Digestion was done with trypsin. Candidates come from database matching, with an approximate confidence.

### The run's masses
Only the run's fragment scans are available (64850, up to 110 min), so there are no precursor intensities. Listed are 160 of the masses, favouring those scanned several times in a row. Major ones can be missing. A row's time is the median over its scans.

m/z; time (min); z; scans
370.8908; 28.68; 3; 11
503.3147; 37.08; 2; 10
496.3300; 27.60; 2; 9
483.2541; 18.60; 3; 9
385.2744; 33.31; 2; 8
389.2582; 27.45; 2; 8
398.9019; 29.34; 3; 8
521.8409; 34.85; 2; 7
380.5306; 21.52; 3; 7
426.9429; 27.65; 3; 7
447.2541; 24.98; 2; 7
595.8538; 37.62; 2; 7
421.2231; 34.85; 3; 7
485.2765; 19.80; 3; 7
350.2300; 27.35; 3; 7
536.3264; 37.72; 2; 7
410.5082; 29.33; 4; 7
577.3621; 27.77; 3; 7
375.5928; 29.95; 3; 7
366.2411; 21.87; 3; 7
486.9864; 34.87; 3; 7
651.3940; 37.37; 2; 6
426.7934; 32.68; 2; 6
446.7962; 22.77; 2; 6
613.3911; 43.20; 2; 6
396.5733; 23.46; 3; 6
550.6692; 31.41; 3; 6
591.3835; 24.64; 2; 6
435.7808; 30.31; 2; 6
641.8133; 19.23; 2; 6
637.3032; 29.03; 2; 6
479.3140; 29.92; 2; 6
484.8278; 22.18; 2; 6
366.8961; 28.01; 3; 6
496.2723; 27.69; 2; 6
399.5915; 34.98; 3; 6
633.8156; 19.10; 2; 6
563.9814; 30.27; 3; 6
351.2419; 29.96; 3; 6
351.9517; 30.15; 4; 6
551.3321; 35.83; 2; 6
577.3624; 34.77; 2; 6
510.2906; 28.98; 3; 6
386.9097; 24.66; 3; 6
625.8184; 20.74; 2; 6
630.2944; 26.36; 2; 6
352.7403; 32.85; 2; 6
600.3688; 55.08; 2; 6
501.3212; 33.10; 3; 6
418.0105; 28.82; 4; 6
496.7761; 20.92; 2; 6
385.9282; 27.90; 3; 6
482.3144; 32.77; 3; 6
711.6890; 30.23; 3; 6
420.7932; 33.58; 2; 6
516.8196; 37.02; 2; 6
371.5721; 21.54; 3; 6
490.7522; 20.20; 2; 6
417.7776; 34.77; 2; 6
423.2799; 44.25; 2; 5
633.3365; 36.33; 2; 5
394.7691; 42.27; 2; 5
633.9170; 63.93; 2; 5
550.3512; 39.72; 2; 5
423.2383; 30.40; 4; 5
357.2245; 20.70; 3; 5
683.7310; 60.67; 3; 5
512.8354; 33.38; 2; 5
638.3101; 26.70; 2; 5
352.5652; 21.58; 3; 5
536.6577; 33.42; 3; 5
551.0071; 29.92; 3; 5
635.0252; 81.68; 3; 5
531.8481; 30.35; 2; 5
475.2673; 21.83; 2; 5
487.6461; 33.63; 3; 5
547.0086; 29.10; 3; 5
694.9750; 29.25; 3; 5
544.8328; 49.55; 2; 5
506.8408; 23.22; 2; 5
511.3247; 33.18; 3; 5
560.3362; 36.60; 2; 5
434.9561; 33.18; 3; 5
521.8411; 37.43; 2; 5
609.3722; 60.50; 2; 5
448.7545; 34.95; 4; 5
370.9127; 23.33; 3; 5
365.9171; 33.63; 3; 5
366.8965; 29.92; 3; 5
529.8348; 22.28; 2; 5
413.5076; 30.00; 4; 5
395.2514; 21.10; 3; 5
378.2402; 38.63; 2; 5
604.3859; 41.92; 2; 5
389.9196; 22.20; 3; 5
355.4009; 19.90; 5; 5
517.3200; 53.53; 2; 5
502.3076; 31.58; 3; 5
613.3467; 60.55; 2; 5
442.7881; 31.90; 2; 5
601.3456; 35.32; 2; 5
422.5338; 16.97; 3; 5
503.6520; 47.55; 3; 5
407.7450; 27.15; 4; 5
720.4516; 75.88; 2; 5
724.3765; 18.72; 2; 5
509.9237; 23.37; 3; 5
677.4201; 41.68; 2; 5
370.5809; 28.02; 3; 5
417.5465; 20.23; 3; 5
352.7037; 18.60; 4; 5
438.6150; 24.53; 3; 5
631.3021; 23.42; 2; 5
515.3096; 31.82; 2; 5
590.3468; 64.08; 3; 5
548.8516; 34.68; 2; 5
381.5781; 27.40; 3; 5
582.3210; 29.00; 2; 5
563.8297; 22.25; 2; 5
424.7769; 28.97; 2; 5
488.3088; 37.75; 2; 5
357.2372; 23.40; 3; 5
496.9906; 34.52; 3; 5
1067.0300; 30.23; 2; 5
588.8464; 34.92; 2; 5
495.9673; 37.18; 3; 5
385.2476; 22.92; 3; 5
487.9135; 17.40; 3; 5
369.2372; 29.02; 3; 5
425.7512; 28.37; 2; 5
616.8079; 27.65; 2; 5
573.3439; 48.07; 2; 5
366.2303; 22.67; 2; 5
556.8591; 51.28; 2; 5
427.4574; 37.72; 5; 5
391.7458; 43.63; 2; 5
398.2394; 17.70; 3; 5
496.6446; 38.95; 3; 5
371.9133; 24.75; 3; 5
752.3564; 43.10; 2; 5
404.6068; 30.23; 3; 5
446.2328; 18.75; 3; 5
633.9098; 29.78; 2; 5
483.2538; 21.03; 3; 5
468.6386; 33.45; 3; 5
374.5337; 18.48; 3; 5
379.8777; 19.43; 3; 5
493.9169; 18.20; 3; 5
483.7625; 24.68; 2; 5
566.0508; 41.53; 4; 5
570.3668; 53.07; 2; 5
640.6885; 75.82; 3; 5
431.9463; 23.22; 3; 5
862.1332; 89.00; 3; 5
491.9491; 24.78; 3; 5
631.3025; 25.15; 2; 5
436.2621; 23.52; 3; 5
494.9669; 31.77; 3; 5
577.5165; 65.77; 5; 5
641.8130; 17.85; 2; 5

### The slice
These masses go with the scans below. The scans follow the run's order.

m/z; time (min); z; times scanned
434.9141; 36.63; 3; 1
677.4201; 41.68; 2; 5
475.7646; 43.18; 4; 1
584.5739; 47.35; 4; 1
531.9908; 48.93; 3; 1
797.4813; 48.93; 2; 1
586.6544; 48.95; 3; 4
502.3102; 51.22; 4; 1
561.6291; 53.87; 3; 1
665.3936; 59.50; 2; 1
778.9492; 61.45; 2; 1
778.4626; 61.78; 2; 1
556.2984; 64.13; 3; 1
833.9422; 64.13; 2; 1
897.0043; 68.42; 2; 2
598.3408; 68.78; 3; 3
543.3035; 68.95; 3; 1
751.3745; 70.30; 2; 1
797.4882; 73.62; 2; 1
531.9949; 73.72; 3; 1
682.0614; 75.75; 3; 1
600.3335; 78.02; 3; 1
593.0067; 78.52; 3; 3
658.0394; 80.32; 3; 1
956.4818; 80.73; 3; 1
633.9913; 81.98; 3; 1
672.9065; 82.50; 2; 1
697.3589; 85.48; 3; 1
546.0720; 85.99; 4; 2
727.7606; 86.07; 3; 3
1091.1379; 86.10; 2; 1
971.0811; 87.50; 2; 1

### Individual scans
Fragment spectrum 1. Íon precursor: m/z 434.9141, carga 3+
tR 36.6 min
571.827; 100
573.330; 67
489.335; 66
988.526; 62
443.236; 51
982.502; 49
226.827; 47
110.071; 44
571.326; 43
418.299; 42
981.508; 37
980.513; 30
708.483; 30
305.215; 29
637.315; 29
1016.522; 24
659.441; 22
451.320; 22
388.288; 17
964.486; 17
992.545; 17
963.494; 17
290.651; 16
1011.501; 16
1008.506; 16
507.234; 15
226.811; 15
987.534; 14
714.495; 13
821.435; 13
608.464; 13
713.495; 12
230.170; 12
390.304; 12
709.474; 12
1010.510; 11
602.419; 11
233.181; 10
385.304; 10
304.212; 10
Peptide call: (+304.21)-IAIGHGQM(+15.99)R
Est. probability: 99%
Peak identities:
  489.335 b(2)
  443.236 y(4)-CH4SO
  110.071 imm H
  418.299 b(1)
  305.215 whole tag
  637.315 y(6)-CH4SO
  659.441 b(4)
  507.234 y(4)
  821.435 y(8)-CH4SO
  390.304 a(1)
  602.419 b(3)

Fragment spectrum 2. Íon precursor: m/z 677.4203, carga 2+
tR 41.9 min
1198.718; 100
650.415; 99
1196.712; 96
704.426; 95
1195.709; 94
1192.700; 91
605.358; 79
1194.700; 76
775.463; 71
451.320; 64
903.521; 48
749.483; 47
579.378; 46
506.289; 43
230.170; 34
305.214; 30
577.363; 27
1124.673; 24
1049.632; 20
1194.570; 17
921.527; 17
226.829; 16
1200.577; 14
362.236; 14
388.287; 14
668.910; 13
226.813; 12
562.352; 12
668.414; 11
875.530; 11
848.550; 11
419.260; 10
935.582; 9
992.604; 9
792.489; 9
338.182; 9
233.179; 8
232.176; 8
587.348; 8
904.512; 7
Peptide call: (+304.21)-GGSVVAQK(+304.21)
Est. probability: 99%
Peak identities:
  650.415 y(3)
  704.426 b(5)
  605.358 b(4)
  775.463 b(6)
  451.320 y(1)
  903.521 b(7)
  749.483 y(4)
  579.378 y(2)
  506.289 b(3)
  305.214 whole tag
  577.363 a(4)
  362.236 b(1)
  668.910 p-NH3(2+)
  562.352 y(2)-NH3
  668.414 p-H2O(2+)
  875.530 a(7)
  848.550 y(5)
  419.260 b(2)
  935.582 y(6)
  992.604 y(7)
  587.348 b(4)-H2O

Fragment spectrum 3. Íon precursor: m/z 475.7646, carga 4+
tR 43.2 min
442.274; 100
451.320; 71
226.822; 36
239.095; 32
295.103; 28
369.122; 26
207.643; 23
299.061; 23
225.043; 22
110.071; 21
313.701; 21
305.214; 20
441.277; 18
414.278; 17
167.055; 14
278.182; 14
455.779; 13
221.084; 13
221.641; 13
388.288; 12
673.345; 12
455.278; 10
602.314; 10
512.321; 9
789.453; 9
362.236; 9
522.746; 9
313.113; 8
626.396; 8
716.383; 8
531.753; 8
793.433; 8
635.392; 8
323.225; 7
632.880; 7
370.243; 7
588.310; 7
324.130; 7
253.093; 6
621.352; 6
Peptide call: (+304.21)-HIALVAHDHC(+47.98)K(+304.21)
Est. probability: 90%
Peak identities:
  442.274 b(1)
  451.320 y(1)
  110.071 imm H
  313.701 b(3)(2+)
  305.214 whole tag
  414.278 a(1)
  278.182 b(2)(2+)
  221.641 b(1)(2+)
  673.345 y(9)(2+)
  602.314 y(2)
  522.746 y(6)-H2O(2+)
  626.396 b(3)
  531.753 y(6)(2+)
  370.243 b(4)(2+)
  324.130 int AHD
  253.093 int HD

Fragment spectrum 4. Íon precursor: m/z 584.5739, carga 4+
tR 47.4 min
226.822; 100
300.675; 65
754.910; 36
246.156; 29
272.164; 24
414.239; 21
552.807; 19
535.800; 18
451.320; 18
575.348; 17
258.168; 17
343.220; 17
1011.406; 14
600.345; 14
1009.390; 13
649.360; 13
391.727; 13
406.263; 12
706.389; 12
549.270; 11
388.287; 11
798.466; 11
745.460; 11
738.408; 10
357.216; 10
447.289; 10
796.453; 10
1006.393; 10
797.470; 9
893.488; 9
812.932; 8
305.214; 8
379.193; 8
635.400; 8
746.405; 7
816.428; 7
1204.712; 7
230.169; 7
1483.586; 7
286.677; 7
Peptide call: (+304.21)-THGLNPNNLNK(+304.21)YDAR
Est. probability: 99%
Peak identities:
  300.675 b(3)(2+)
  754.910 y(10)(2+)
  246.156 y(2)
  272.164 b(2)(2+)
  414.239 b(5)(2+)
  535.800 y(6)(2+)
  600.345 b(3)
  649.360 y(8)(2+)
  406.263 b(1)
  706.389 y(9)(2+)
  357.216 b(4)(2+)
  305.214 whole tag
  746.405 y(10)-NH3(2+)

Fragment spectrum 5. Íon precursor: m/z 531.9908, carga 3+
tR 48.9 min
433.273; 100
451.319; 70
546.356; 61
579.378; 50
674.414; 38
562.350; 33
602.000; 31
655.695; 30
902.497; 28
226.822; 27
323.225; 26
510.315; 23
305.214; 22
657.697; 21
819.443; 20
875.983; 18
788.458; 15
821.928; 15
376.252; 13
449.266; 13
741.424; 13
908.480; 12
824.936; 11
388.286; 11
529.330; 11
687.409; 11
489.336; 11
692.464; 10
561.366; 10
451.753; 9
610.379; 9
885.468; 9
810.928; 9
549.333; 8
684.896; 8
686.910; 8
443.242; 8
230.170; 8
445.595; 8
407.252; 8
Peptide call: (+304.21)-QLQNNLQK(+304.21)
Est. probability: 99%
Peak identities:
  433.273 b(1)
  451.319 y(1)
  546.356 b(2)
  579.378 y(2)
  674.414 b(3)
  562.350 y(2)-NH3
  902.497 b(5)
  305.214 whole tag
  788.458 b(4)
  529.330 b(2)-NH3
  692.464 y(3)
  561.366 y(2)-H2O
  885.468 b(5)-NH3

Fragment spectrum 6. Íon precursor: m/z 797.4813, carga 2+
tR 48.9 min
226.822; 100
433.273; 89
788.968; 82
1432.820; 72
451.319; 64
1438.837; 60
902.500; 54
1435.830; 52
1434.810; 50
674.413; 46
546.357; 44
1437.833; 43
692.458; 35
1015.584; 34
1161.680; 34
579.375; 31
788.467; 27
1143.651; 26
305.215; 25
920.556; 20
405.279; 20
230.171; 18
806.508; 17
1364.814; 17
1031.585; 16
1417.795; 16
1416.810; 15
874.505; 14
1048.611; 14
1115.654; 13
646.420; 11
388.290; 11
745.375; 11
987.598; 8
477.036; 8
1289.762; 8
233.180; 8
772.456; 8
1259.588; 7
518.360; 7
The same neutral mass as scan 5, at another charge and at about the same time. Shared peaks include scan 5's b(1), b(2), b(3), b(4), b(5), y(1), y(2) and y(3).
Peptide call: (+304.21)-QLQNNLQK(+304.21)
Est. probability: 99%
Peak identities:
  433.273 b(1)
  788.968 p-NH3(2+)
  451.319 y(1)
  902.500 b(5)
  674.413 b(3)
  546.357 b(2)
  692.458 y(3)
  1015.584 b(6)
  1161.680 y(7)
  579.375 y(2)
  788.467 b(4)
  1143.651 b(7)
  305.215 whole tag
  920.556 y(5)
  405.279 a(1)
  806.508 y(4)
  1031.585 y(6)-NH3
  874.505 a(5)
  1048.611 y(6)
  1115.654 a(7)
  646.420 a(3)
  518.360 a(2)

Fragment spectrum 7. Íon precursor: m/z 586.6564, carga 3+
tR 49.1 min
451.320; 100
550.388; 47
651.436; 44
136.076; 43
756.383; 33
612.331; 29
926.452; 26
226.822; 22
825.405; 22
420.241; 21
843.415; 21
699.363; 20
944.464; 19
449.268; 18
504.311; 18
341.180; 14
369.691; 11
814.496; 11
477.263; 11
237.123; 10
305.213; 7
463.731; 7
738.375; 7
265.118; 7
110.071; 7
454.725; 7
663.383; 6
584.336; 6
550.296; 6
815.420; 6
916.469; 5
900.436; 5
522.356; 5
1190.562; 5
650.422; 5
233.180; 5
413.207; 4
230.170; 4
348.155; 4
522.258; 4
Peptide call: (+304.21)-GSYSGSTYTVK(+304.21)
Est. probability: 99%
Peak identities:
  451.320 y(1)
  550.388 y(2)
  651.436 y(3)
  136.076 imm Y
  756.383 b(5)
  612.331 b(3)
  926.452 b(7)-H2O
  825.405 b(6)-H2O
  843.415 b(6)
  699.363 b(4)
  944.464 b(7)
  449.268 b(2)
  814.496 y(4)
  237.123 int TY-CO
  305.213 whole tag
  738.375 b(5)-H2O
  265.118 int TY
  584.336 a(3)
  815.420 a(6)
  916.469 a(7)
  1190.562 b(9)-H2O

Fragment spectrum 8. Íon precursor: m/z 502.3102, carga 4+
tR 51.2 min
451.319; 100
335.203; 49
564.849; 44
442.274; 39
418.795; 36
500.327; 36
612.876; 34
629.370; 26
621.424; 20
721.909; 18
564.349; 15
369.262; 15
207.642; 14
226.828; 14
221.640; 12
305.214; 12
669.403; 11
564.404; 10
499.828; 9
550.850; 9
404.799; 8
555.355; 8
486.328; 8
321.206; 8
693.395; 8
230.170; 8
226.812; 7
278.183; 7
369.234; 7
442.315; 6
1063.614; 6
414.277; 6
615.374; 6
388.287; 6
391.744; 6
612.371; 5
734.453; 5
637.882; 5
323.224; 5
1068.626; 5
Peptide call: (+304.21)-HLNLPEDK(+304.21)K(+304.21)
Est. probability: 99%
Peak identities:
  451.319 y(1)
  335.203 b(3)(2+)
  442.274 b(1)
  612.876 y(5)(2+)
  564.349 y(4)(2+)
  221.640 b(1)(2+)
  305.214 whole tag
  669.403 b(3)
  499.828 y(3)(2+)
  555.355 b(2)
  278.183 b(2)(2+)
  442.315 y(2)(2+)
  414.277 a(1)
  391.744 b(4)(2+)

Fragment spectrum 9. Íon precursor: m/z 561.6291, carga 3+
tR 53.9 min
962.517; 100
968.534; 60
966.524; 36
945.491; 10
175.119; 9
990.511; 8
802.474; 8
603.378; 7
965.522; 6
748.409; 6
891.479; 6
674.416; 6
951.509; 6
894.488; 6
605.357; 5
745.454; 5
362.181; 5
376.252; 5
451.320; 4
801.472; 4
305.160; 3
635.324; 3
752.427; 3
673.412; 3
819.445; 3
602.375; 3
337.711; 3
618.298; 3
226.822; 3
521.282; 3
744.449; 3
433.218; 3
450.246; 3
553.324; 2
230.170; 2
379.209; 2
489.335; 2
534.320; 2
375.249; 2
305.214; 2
Peptide call: (+304.21)-QTAFMDSM(+15.99)K(+304.21)
Est. probability: 45%
Also possible: (+304.21)-QTAFM(+15.99)DSMK(+304.21), 45%
Peak identities for the first candidate:
  605.357 b(3)
  451.320 y(1)
  752.427 b(4)
  534.320 b(2)
  305.214 whole tag
Apparently also in the isolation window: (+304.21)-ALNAAGFR (2+, m/z 562.33): y(1) 175.119, y(3) 379.209, y(4) 450.246, b(2) 489.335, y(5) 521.282, b(3) 603.378, y(6) 635.324, b(4) 674.416, b(5) 745.454, y(7) 748.409, b(6) 802.474

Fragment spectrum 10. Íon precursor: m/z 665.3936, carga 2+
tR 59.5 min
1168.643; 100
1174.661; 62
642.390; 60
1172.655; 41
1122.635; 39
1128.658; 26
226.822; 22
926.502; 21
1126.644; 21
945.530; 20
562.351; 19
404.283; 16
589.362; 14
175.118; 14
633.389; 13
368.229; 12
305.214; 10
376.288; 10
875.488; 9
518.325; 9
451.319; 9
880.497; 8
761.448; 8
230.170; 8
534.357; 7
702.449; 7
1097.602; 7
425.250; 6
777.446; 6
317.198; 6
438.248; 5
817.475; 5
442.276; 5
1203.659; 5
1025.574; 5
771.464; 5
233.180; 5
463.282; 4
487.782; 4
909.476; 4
Peptide call: (+304.21)-VNAIS(+27.99)AGPIR
Est. probability: 90%
Peak identities:
  926.502 y(9)
  945.530 b(7)
  404.283 b(1)
  589.362 b(3)
  175.118 y(1)
  368.229 y(3)-NH3
  305.214 whole tag
  376.288 a(1)
  518.325 b(2)
  702.449 b(4)
  425.250 y(4)-NH3
  817.475 b(5)
  442.276 y(4)
  909.476 y(9)-NH3

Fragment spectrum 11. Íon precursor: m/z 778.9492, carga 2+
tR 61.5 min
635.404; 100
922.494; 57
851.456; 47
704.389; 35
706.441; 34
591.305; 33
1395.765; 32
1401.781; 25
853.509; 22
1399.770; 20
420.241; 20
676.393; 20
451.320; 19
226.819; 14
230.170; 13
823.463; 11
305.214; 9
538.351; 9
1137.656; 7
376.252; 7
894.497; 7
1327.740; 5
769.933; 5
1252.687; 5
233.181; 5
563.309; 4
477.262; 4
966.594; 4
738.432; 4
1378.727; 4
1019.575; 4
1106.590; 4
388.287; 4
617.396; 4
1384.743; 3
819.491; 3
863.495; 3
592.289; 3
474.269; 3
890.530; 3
Peptide call: (+304.21)-DGNIFAPSK(+304.21)
Est. probability: 99%
Peak identities:
  635.404 y(3)
  922.494 b(6)
  851.456 b(5)
  704.389 b(4)
  706.441 y(4)
  591.305 b(3)
  853.509 y(5)
  420.241 b(1)
  676.393 a(4)
  451.320 y(1)
  823.463 a(5)
  305.214 whole tag
  538.351 y(2)
  1137.656 y(8)
  894.497 a(6)
  563.309 a(3)
  477.262 b(2)
  966.594 y(6)
  617.396 y(3)-H2O

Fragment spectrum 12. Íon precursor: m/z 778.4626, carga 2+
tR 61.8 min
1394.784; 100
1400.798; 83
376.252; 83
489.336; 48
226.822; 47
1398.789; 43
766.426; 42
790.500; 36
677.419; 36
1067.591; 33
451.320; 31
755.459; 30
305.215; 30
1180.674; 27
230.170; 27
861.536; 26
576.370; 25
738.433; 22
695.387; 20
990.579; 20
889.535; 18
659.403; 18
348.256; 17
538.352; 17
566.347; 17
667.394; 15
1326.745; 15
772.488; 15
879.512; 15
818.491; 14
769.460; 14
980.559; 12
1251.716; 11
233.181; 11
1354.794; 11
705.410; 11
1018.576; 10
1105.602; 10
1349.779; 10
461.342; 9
Peptide call: (+304.21)-LGTEVVSDK(+304.21)
Est. probability: 45%
Also possible: something else, 55%
Peak identities:
  677.419 a(4)
  451.320 y(1)
  305.215 whole tag
  576.370 b(3)
  990.579 b(7)
  566.347 y(2)
  769.460 p-H2O(2+)
  980.559 y(6)
  705.410 b(4)
  1105.602 b(8)

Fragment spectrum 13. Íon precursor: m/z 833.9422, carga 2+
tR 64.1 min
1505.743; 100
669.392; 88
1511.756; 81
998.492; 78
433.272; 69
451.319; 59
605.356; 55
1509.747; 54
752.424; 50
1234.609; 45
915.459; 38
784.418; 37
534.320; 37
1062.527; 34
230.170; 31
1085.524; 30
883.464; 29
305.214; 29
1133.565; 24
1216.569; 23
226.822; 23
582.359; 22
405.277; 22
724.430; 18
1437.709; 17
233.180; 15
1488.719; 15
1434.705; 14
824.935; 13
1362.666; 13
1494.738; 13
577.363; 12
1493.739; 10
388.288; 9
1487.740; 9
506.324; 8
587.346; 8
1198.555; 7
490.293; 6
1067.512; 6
Peptide call: (+304.21)-QTAFMDSMK(+304.21)
Est. probability: 99%
Peak identities:
  669.392 y(3)
  998.492 b(6)
  433.272 b(1)
  451.319 y(1)
  605.356 b(3)
  752.424 b(4)
  1234.609 y(8)
  915.459 y(5)
  784.418 y(4)
  534.320 b(2)
  1062.527 y(6)
  1085.524 b(7)
  883.464 b(5)
  305.214 whole tag
  1133.565 y(7)
  1216.569 b(8)
  582.359 y(2)
  405.277 a(1)
  724.430 a(4)
  824.935 p-H2O(2+)
  577.363 a(3)
  506.324 a(2)
  587.346 b(3)-H2O
  1198.555 b(8)-H2O
  1067.512 b(7)-H2O

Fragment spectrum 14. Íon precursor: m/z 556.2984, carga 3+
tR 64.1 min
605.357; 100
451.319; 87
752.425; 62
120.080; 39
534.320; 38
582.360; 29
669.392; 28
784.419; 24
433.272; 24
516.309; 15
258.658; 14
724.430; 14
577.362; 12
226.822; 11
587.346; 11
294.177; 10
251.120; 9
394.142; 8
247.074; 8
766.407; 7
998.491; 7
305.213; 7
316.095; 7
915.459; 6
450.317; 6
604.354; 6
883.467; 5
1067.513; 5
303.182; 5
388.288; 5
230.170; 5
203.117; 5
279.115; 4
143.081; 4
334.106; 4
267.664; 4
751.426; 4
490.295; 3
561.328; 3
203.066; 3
Same neutral mass as scan 13, at another charge and at about the same time. Shared peaks include scan 13's b(4), b(5), b(6), y(1), y(2), y(3), y(4) and y(5).
Peptide call: (+304.21)-QTAFMDSMK(+304.21)
Est. probability: 99%
Peak identities:
  605.357 b(3)
  451.319 y(1)
  752.425 b(4)
  120.080 imm F
  534.320 b(2)
  582.360 y(2)
  669.392 y(3)
  784.419 y(4)
  433.272 b(1)
  516.309 b(2)-H2O
  724.430 a(4)
  577.362 a(3)
  587.346 b(3)-H2O
  251.120 int FM-CO
  394.142 int FMD
  247.074 int MD
  766.407 y(4)-H2O
  998.491 b(6)
  305.213 whole tag
  316.095 int MDS-H2O
  915.459 y(5)
  883.467 b(5)
  1067.513 b(7)-H2O
  279.115 int FM
  334.106 int MDS
  203.066 int DS

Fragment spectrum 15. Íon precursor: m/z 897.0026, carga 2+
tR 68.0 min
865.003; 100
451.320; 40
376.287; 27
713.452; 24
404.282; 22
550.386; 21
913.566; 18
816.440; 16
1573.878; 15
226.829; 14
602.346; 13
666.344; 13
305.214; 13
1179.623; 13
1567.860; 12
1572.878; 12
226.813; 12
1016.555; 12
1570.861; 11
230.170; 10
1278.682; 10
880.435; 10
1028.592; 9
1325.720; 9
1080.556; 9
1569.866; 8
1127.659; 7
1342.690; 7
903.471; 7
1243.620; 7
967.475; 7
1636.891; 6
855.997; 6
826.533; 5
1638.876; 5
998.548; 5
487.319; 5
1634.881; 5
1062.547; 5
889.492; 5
Peptide call: (+304.21)-VM(+15.99)DVDSLYVK(+304.21)
Est. probability: 99%
Peak identities:
  865.003 p-CH4SO(2+)
  451.320 y(1)
  376.287 a(1)
  713.452 y(3)
  404.282 b(1)
  550.386 y(2)
  913.566 y(5)
  816.440 b(5)-CH4SO
  602.346 b(3)-CH4SO
  666.344 b(3)
  305.214 whole tag
  1179.623 b(8)-CH4SO
  1016.555 b(7)-CH4SO
  1278.682 b(9)-CH4SO
  880.435 b(5)
  1028.592 y(6)
  1325.720 y(9)-CH4SO
  1080.556 b(7)
  1127.659 y(7)
  1342.690 b(9)
  903.471 b(6)-CH4SO
  1243.620 b(8)
  967.475 b(6)
  826.533 y(4)
  487.319 b(2)-CH4SO
  1062.547 b(7)-H2O

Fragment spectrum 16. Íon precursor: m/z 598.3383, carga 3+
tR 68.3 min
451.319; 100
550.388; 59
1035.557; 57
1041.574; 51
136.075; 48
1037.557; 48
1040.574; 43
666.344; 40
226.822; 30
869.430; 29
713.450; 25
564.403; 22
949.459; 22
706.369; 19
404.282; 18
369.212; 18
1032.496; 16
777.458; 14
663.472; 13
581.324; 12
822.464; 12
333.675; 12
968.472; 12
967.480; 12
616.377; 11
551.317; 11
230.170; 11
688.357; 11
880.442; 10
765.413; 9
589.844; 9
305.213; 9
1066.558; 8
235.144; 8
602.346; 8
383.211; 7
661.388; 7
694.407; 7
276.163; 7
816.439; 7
The same neutral mass as scan 15, in a different charge state and at about the same time. Shared peaks include scan 15's b(1), b(3), b(5), b(6), y(1), y(2) and y(3).
Peptide call: (+304.21)-VM(+15.99)DVDSLYVK(+304.21)
Est. probability: 99%
Peak identities:
  451.319 y(1)
  550.388 y(2)
  136.075 imm Y
  666.344 b(3)
  713.450 y(3)
  949.459 b(6)-H2O
  404.282 b(1)
  967.480 b(6)
  551.317 b(2)
  880.442 b(5)
  765.413 b(4)
  305.213 whole tag
  602.346 b(3)-CH4SO
  816.439 b(5)-CH4SO
Apparently also in the isolation window: (+304.21)-NEGTYYVVIK(+304.21) (3+, m/z 598.68): y(2) 564.403, y(3) 663.472, b(4) 706.369, b(5) 869.430, b(6) 1032.496

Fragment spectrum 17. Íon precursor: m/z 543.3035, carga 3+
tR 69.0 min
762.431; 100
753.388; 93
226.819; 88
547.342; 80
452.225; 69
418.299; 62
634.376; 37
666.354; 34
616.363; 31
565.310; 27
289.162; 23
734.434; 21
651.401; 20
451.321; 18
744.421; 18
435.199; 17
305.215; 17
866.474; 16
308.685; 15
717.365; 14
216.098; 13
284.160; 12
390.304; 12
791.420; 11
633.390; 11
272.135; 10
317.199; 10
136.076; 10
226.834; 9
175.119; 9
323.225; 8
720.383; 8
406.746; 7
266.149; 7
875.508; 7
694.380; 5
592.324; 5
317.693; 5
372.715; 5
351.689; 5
Peptide call: (+304.21)-LESQISTLYGGR
Est. probability: 99%
Peak identities:
  762.431 b(4)
  753.388 y(7)
  547.342 b(2)
  452.225 y(4)
  418.299 b(1)
  634.376 b(3)
  666.354 y(6)
  616.363 b(3)-H2O
  565.310 y(5)
  289.162 y(3)
  734.434 a(4)
  744.421 b(4)-H2O
  435.199 y(4)-NH3
  305.215 whole tag
  866.474 y(8)
  216.098 int SQ
  390.304 a(1)
  272.135 y(3)-NH3
  136.076 imm Y
  175.119 y(1)
  875.508 b(5)

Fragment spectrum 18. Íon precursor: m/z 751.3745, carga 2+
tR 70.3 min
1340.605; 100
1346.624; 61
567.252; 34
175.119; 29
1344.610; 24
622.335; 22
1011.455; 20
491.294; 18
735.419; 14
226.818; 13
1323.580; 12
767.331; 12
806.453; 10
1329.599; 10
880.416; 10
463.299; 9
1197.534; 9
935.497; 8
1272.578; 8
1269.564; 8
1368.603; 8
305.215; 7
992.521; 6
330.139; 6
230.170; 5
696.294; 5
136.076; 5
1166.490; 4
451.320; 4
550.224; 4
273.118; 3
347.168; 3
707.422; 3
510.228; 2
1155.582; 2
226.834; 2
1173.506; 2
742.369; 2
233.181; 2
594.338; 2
Peptide call: (+304.21)-WMIAEGYGDR
Est. probability: 99%
Peak identities:
  567.252 y(5)
  175.119 y(1)
  622.335 b(2)
  1011.455 y(9)
  491.294 b(1)
  735.419 b(3)
  767.331 y(7)
  806.453 b(4)
  880.416 y(8)
  463.299 a(1)
  935.497 b(5)
  305.215 whole tag
  992.521 b(6)
  330.139 y(3)-NH3
  696.294 y(6)
  136.076 imm Y
  550.224 y(5)-NH3
  273.118 y(2)-NH3
  347.168 y(3)
  707.422 a(3)
  510.228 y(4)
  1155.582 b(7)
  742.369 p-H2O(2+)
  594.338 a(2)

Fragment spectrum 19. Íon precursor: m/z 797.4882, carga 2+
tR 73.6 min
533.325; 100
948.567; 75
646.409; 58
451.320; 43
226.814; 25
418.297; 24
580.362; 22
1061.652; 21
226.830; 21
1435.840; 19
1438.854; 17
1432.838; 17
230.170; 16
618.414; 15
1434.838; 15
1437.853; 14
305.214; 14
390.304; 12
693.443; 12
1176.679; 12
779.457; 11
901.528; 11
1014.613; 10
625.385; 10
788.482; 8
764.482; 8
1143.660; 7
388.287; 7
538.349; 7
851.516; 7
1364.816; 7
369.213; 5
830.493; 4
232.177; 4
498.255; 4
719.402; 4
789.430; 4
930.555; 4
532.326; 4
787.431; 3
Peptide call: (+304.21)-IDIPSAIEK(+304.21)
Est. probability: 99%
Peak identities:
  533.325 b(2)
  948.567 y(6)
  646.409 b(3)
  451.320 y(1)
  418.297 b(1)
  580.362 y(2)
  1061.652 y(7)
  618.414 a(3)
  305.214 whole tag
  390.304 a(1)
  693.443 y(3)
  1176.679 y(8)
  901.528 b(6)
  1014.613 b(7)
  788.482 p-H2O(2+)
  764.482 y(4)
  1143.660 b(8)
  851.516 y(5)
  369.213 int IPSA
  830.493 b(5)
  498.255 int PSAIE
  930.555 y(6)-H2O

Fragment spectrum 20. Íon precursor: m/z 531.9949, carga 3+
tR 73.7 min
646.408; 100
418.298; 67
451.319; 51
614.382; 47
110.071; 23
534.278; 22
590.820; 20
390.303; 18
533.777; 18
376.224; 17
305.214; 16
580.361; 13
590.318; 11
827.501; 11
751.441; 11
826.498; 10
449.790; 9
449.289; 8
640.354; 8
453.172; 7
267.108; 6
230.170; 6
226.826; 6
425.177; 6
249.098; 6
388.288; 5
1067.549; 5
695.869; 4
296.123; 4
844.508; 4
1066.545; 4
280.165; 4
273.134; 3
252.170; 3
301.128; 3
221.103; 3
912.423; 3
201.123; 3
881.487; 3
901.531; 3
Same neutral mass as scan 19, at another charge and at about the same time. Shared peaks include that scan's b(1), b(3), b(6), y(1) and y(2).
Peptide call: (+304.21)-IDIPSAIEK(+304.21)
Est. probability: 95%
Peak identities:
  646.408 b(3)
  418.298 b(1)
  451.319 y(1)
  390.303 a(1)
  305.214 whole tag
  580.361 y(2)
  901.531 b(6)

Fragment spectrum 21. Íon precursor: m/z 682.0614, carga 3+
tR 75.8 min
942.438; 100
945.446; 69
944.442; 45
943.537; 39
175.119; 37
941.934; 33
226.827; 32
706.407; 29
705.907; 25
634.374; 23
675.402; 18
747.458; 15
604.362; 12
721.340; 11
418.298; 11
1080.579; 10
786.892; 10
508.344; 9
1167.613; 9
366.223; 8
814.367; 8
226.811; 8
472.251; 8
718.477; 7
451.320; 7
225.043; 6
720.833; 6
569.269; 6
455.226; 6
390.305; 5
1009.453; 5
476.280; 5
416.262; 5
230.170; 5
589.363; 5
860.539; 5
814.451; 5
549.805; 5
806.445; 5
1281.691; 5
Peptide call: (+304.21)-LTDIISPAERVEQLR
Est. probability: 90%
Peak identities:
  175.119 y(1)
  706.407 y(12)(2+) 13C
  705.907 y(12)(2+)
  634.374 b(3)
  747.458 b(4)
  418.298 b(1)
  1080.579 y(9)-NH3
  1167.613 y(10)-NH3
  390.305 a(1)
  416.262 y(3)
  860.539 b(5)
  806.445 b(12)-NH3(2+)

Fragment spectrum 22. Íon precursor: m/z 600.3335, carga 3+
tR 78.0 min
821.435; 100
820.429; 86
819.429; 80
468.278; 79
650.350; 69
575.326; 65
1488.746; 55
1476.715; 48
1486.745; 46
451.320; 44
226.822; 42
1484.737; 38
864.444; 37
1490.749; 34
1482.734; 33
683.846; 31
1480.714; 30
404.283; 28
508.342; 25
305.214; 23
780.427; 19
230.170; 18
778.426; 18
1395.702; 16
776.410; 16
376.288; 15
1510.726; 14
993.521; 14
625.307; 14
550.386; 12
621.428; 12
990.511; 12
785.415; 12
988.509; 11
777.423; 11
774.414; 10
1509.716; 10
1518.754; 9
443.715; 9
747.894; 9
Peptide call: no reliable match

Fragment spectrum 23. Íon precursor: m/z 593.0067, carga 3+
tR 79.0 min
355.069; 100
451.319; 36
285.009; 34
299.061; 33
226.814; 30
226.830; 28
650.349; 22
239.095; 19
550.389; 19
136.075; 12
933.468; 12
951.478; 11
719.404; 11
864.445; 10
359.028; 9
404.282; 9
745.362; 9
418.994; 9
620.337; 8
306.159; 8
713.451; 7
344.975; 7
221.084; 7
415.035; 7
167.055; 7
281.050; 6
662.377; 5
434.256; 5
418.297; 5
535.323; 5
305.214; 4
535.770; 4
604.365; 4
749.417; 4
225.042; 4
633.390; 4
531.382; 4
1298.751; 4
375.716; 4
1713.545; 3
Against scan 15, the neutral mass is about 15.99 Da lighter. Shared peaks include scan 15's b(1), y(1), y(2) and y(3). Moved by the same mass: that scan's b(3) to 650.349, b(5) to 864.445, b(6) to 951.478.
Peptide call: (+304.21)-VMDVDSLYVK(+304.21)
Est. probability: 99%
Peak identities:
  451.319 y(1)
  650.349 b(3)
  550.389 y(2)
  136.075 imm Y
  933.468 b(6)-H2O
  951.478 b(6)
  864.445 b(5)
  404.282 b(1)
  713.451 y(3)
  535.323 b(2)
  305.214 whole tag
  749.417 b(4)

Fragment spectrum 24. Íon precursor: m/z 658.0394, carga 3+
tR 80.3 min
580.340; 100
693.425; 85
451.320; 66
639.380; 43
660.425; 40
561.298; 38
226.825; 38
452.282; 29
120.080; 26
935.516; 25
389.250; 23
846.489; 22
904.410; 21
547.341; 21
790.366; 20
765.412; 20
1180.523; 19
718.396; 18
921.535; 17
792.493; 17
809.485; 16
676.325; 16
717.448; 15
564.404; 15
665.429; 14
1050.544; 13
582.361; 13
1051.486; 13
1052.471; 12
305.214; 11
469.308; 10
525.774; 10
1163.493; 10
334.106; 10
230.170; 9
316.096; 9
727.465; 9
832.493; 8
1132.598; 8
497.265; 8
Peptide call: (+304.21)-EILGEM(+15.99)GLGLGMK(+304.21)
Est. probability: 99%
Peak identities:
  451.320 y(1)
  639.380 y(3)
  660.425 b(3)
  846.489 b(5)
  547.341 b(2)
  809.485 y(5)
  717.448 b(4)
  1050.544 b(7)
  582.361 y(2)
  305.214 whole tag
  334.106 int GEM(+15.99)
  316.096 int GEM(+15.99)-H2O
Apparently also in the isolation window: (+304.21)-FQLVEFNNDGDTLR (3+, m/z 658.01): y(3) 389.250, y(5) 561.298, b(2) 580.340, y(6) 676.325, b(3) 693.425, y(7) 790.366, b(4) 792.493, y(8) 904.410, b(5) 921.535, y(9) 1051.486, y(10) 1180.523

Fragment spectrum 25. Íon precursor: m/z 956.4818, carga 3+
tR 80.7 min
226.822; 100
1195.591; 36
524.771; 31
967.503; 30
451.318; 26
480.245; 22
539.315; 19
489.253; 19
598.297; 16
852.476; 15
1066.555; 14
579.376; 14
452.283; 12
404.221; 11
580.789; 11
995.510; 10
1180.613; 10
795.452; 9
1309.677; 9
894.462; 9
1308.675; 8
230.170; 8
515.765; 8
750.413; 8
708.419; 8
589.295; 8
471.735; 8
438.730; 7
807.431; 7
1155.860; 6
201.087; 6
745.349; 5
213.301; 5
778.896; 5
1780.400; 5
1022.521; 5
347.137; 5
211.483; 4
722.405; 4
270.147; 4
Peptide call: (+304.21)-FSPNGSTAEIFTMNVDGSEQK(+304.21)
Est. probability: 99%
Peak identities:
  1195.591 b(9)
  967.503 y(6)
  451.318 y(1)
  539.315 b(2)
  852.476 y(5)
  1066.555 b(8)
  579.376 y(2)
  452.283 b(1)
  995.510 b(7)
  1180.613 y(8)
  795.452 y(4)
  1309.677 b(10) 13C
  894.462 b(6)
  1308.675 b(10)
  750.413 b(4)
  708.419 y(3)
  807.431 b(5)
  201.087 int AE
  347.137 int TMN

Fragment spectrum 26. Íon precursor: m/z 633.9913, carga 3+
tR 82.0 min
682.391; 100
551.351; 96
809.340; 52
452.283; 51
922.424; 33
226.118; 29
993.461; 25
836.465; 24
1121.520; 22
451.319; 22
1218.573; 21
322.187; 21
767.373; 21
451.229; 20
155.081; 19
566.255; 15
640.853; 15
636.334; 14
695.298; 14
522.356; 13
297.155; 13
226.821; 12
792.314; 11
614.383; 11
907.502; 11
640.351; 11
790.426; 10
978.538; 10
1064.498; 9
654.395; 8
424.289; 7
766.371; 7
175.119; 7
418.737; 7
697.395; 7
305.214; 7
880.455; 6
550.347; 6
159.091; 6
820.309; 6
Peptide call: (+304.21)-FVMPGAALNEDEFR
Est. probability: 99%
Peak identities:
  682.391 b(3)
  551.351 b(2)
  809.340 y(6)
  452.283 b(1)
  922.424 y(7)
  226.118 y(3)(2+)
  993.461 y(8)
  836.465 b(5)
  1121.520 y(10)
  1218.573 y(11)
  322.187 y(2)
  451.229 y(3)
  155.081 int PG
  566.255 y(4)
  695.298 y(5)
  297.155 int PGAA
  792.314 y(6)-NH3
  907.502 b(6)
  978.538 b(7)
  1064.498 y(9)
  654.395 a(3)
  424.289 a(1)
  175.119 y(1)
  305.214 whole tag

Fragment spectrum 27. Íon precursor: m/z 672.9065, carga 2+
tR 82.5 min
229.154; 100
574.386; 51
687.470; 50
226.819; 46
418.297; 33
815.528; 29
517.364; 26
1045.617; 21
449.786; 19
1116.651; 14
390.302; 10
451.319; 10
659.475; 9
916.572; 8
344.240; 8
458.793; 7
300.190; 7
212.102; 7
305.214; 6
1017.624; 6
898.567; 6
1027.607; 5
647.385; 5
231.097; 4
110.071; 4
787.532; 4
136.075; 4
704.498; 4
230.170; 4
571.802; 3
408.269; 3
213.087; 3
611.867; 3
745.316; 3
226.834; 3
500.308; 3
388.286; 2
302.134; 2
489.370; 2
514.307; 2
Peptide call: (+304.21)-IVGLQTEAPL
Est. probability: 99%
Peak identities:
  229.154 y(2)
  574.386 b(3)
  687.470 b(4)
  418.297 b(1)
  815.528 b(5)
  517.364 b(2)
  1045.617 b(7)
  1116.651 b(8)
  390.302 a(1)
  659.475 a(4)
  916.572 b(6)
  300.190 y(3)
  305.214 whole tag
  1017.624 a(7)
  898.567 b(6)-H2O
  1027.607 b(7)-H2O
  231.097 int TE
  787.532 a(5)
  213.087 int TE-H2O
  302.134 int TEA
  489.370 a(2)

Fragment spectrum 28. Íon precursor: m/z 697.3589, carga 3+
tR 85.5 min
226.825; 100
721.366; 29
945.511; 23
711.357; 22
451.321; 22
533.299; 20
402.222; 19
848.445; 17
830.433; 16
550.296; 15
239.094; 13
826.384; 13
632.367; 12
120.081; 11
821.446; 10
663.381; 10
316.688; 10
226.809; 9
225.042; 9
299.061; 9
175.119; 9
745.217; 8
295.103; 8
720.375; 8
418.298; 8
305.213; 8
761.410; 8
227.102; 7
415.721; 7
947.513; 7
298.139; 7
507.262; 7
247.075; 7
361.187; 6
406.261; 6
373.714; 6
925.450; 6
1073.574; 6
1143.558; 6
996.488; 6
Peptide call: (+304.21)-NNVESVFAVN(+0.98)GFGFAGR
Est. probability: 99%
Peak identities:
  711.357 y(7)
  533.299 b(2)
  848.445 b(5)
  830.433 b(5)-H2O
  826.384 y(8)
  632.367 b(3)
  120.081 imm F
  175.119 y(1)
  305.213 whole tag
  761.410 b(4)
  947.513 b(6)
  507.262 y(5)
  925.450 y(9)
  1143.558 y(11)
  996.488 y(10)

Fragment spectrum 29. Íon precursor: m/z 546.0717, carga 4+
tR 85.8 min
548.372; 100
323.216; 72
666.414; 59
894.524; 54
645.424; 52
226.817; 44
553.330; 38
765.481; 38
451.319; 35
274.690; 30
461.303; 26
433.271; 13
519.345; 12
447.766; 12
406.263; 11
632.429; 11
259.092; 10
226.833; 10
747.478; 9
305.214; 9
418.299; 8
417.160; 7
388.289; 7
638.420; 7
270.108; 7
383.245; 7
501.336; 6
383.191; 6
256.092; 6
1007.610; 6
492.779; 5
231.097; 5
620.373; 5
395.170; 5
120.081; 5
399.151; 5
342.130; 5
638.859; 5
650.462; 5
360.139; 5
Peptide call: (+304.21)-TFLVEIGTEELPPK(+304.21)
Est. probability: 99%
Peak identities:
  548.372 y(2)
  323.216 y(3)(2+)
  666.414 b(3)
  894.524 b(5)
  645.424 y(3)
  553.330 b(2)
  765.481 b(4)
  451.319 y(1)
  274.690 y(2)(2+)
  406.263 b(1)
  259.092 int EE
  747.478 b(4)-H2O
  305.214 whole tag
  417.160 int GTEE
  638.420 a(3)
  1007.610 b(6)
  231.097 int TE
  120.081 imm F
  342.130 int TEE-H2O
  360.139 int TEE

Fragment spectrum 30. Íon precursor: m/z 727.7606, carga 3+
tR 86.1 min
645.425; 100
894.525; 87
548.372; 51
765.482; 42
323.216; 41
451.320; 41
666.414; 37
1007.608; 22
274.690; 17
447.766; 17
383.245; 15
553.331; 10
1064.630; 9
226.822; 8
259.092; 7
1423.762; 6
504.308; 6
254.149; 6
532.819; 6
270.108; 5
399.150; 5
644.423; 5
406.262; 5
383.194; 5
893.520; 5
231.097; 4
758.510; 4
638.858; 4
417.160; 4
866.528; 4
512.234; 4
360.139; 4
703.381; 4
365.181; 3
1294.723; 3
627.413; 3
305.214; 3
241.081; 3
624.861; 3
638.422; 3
Same neutral mass as scan 29, in a different charge state and at about the same time. Recurring here: that scan's b(4), b(5), b(6), y(1), y(2), y(2)(2+), y(3) and y(3)(2+).
Peptide call: (+304.21)-TFLVEIGTEELPPK(+304.21)
Est. probability: 99%
Peak identities:
  645.425 y(3)
  894.525 b(5)
  548.372 y(2)
  765.482 b(4)
  323.216 y(3)(2+)
  451.320 y(1)
  666.414 b(3)
  1007.608 b(6)
  274.690 y(2)(2+)
  553.331 b(2)
  1064.630 b(7)
  259.092 int EE
  1423.762 b(10)
  406.262 b(1)
  231.097 int TE
  758.510 y(4)
  417.160 int GTEE
  866.528 a(5)
  360.139 int TEE
  1294.723 b(9)
  627.413 y(3)-H2O
  305.214 whole tag
  241.081 int EE-H2O
  638.422 a(3)

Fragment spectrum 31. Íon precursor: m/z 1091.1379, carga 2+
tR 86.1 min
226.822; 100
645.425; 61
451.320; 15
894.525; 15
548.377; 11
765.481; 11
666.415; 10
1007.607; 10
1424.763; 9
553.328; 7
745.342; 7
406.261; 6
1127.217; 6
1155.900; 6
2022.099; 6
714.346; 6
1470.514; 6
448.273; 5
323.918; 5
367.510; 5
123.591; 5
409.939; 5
Same neutral mass as scan 30, at another charge and at about the same time. Recurring here: that scan's b(2), b(3), b(4), b(5), b(6), y(1), y(2) and y(3).
Peptide call: (+304.21)-TFLVEIGTEELPPK(+304.21)
Est. probability: 99%
Peak identities:
  645.425 y(3)
  451.320 y(1)
  894.525 b(5)
  548.377 y(2)
  765.481 b(4)
  666.415 b(3)
  1007.607 b(6)
  553.328 b(2)
  406.261 b(1)

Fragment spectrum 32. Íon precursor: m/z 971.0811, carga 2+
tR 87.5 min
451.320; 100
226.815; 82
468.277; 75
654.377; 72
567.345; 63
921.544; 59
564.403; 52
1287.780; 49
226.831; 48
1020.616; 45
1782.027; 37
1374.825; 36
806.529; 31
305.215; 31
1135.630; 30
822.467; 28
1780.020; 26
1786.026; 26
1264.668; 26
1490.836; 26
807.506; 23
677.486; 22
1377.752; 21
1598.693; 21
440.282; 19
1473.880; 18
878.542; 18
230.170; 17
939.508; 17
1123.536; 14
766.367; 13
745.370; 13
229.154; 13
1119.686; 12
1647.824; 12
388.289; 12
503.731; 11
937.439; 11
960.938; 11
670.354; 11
Peptide call: (+304.21)-YVSPAVVDELLK(+304.21)
Est. probability: 99%
Peak identities:
  451.320 y(1)
  468.277 b(1)
  654.377 b(3)
  567.345 b(2)
  564.403 y(2)
  1287.780 y(9)
  1374.825 y(10)
  806.529 y(4)
  305.215 whole tag
  1135.630 b(8)
  822.467 b(5)
  1264.668 b(9)
  1490.836 b(11)
  677.486 y(3)
  1377.752 b(10)
  440.282 a(1)
  1473.880 y(11)
  1119.686 y(7)

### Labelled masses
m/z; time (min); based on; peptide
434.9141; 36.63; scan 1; (+304.21)-IAIGHGQM(+15.99)R
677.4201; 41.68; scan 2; (+304.21)-GGSVVAQK(+304.21)
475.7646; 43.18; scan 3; (+304.21)-HIALVAHDHC(+47.98)K(+304.21)
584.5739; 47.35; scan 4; (+304.21)-THGLNPNNLNK(+304.21)YDAR
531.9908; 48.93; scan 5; (+304.21)-QLQNNLQK(+304.21)
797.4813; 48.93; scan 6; (+304.21)-QLQNNLQK(+304.21)
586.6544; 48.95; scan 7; (+304.21)-GSYSGSTYTVK(+304.21)
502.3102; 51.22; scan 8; (+304.21)-HLNLPEDK(+304.21)K(+304.21)
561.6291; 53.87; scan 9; (+304.21)-QTAFMDSM(+15.99)K(+304.21) (site uncertain)
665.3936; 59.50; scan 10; (+304.21)-VNAIS(+27.99)AGPIR
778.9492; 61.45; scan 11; (+304.21)-DGNIFAPSK(+304.21)
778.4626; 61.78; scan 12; (+304.21)-LGTEVVSDK(+304.21) (only a guess)
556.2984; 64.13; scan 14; (+304.21)-QTAFMDSMK(+304.21)
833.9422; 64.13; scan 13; (+304.21)-QTAFMDSMK(+304.21)
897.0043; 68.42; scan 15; (+304.21)-VM(+15.99)DVDSLYVK(+304.21)
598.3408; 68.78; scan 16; (+304.21)-VM(+15.99)DVDSLYVK(+304.21)
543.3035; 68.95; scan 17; (+304.21)-LESQISTLYGGR
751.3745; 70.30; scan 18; (+304.21)-WMIAEGYGDR
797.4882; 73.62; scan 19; (+304.21)-IDIPSAIEK(+304.21)
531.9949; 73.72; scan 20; (+304.21)-IDIPSAIEK(+304.21)
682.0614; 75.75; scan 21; (+304.21)-LTDIISPAERVEQLR
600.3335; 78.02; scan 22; unassigned
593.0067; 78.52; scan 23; (+304.21)-VMDVDSLYVK(+304.21)
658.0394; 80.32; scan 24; (+304.21)-EILGEM(+15.99)GLGLGMK(+304.21)
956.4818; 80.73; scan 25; (+304.21)-FSPNGSTAEIFTMNVDGSEQK(+304.21)
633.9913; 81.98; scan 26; (+304.21)-FVMPGAALNEDEFR
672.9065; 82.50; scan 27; (+304.21)-IVGLQTEAPL
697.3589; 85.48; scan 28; (+304.21)-NNVESVFAVN(+0.98)GFGFAGR
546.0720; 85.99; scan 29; (+304.21)-TFLVEIGTEELPPK(+304.21)
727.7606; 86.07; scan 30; (+304.21)-TFLVEIGTEELPPK(+304.21)
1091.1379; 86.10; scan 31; (+304.21)-TFLVEIGTEELPPK(+304.21)
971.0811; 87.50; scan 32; (+304.21)-YVSPAVVDELLK(+304.21)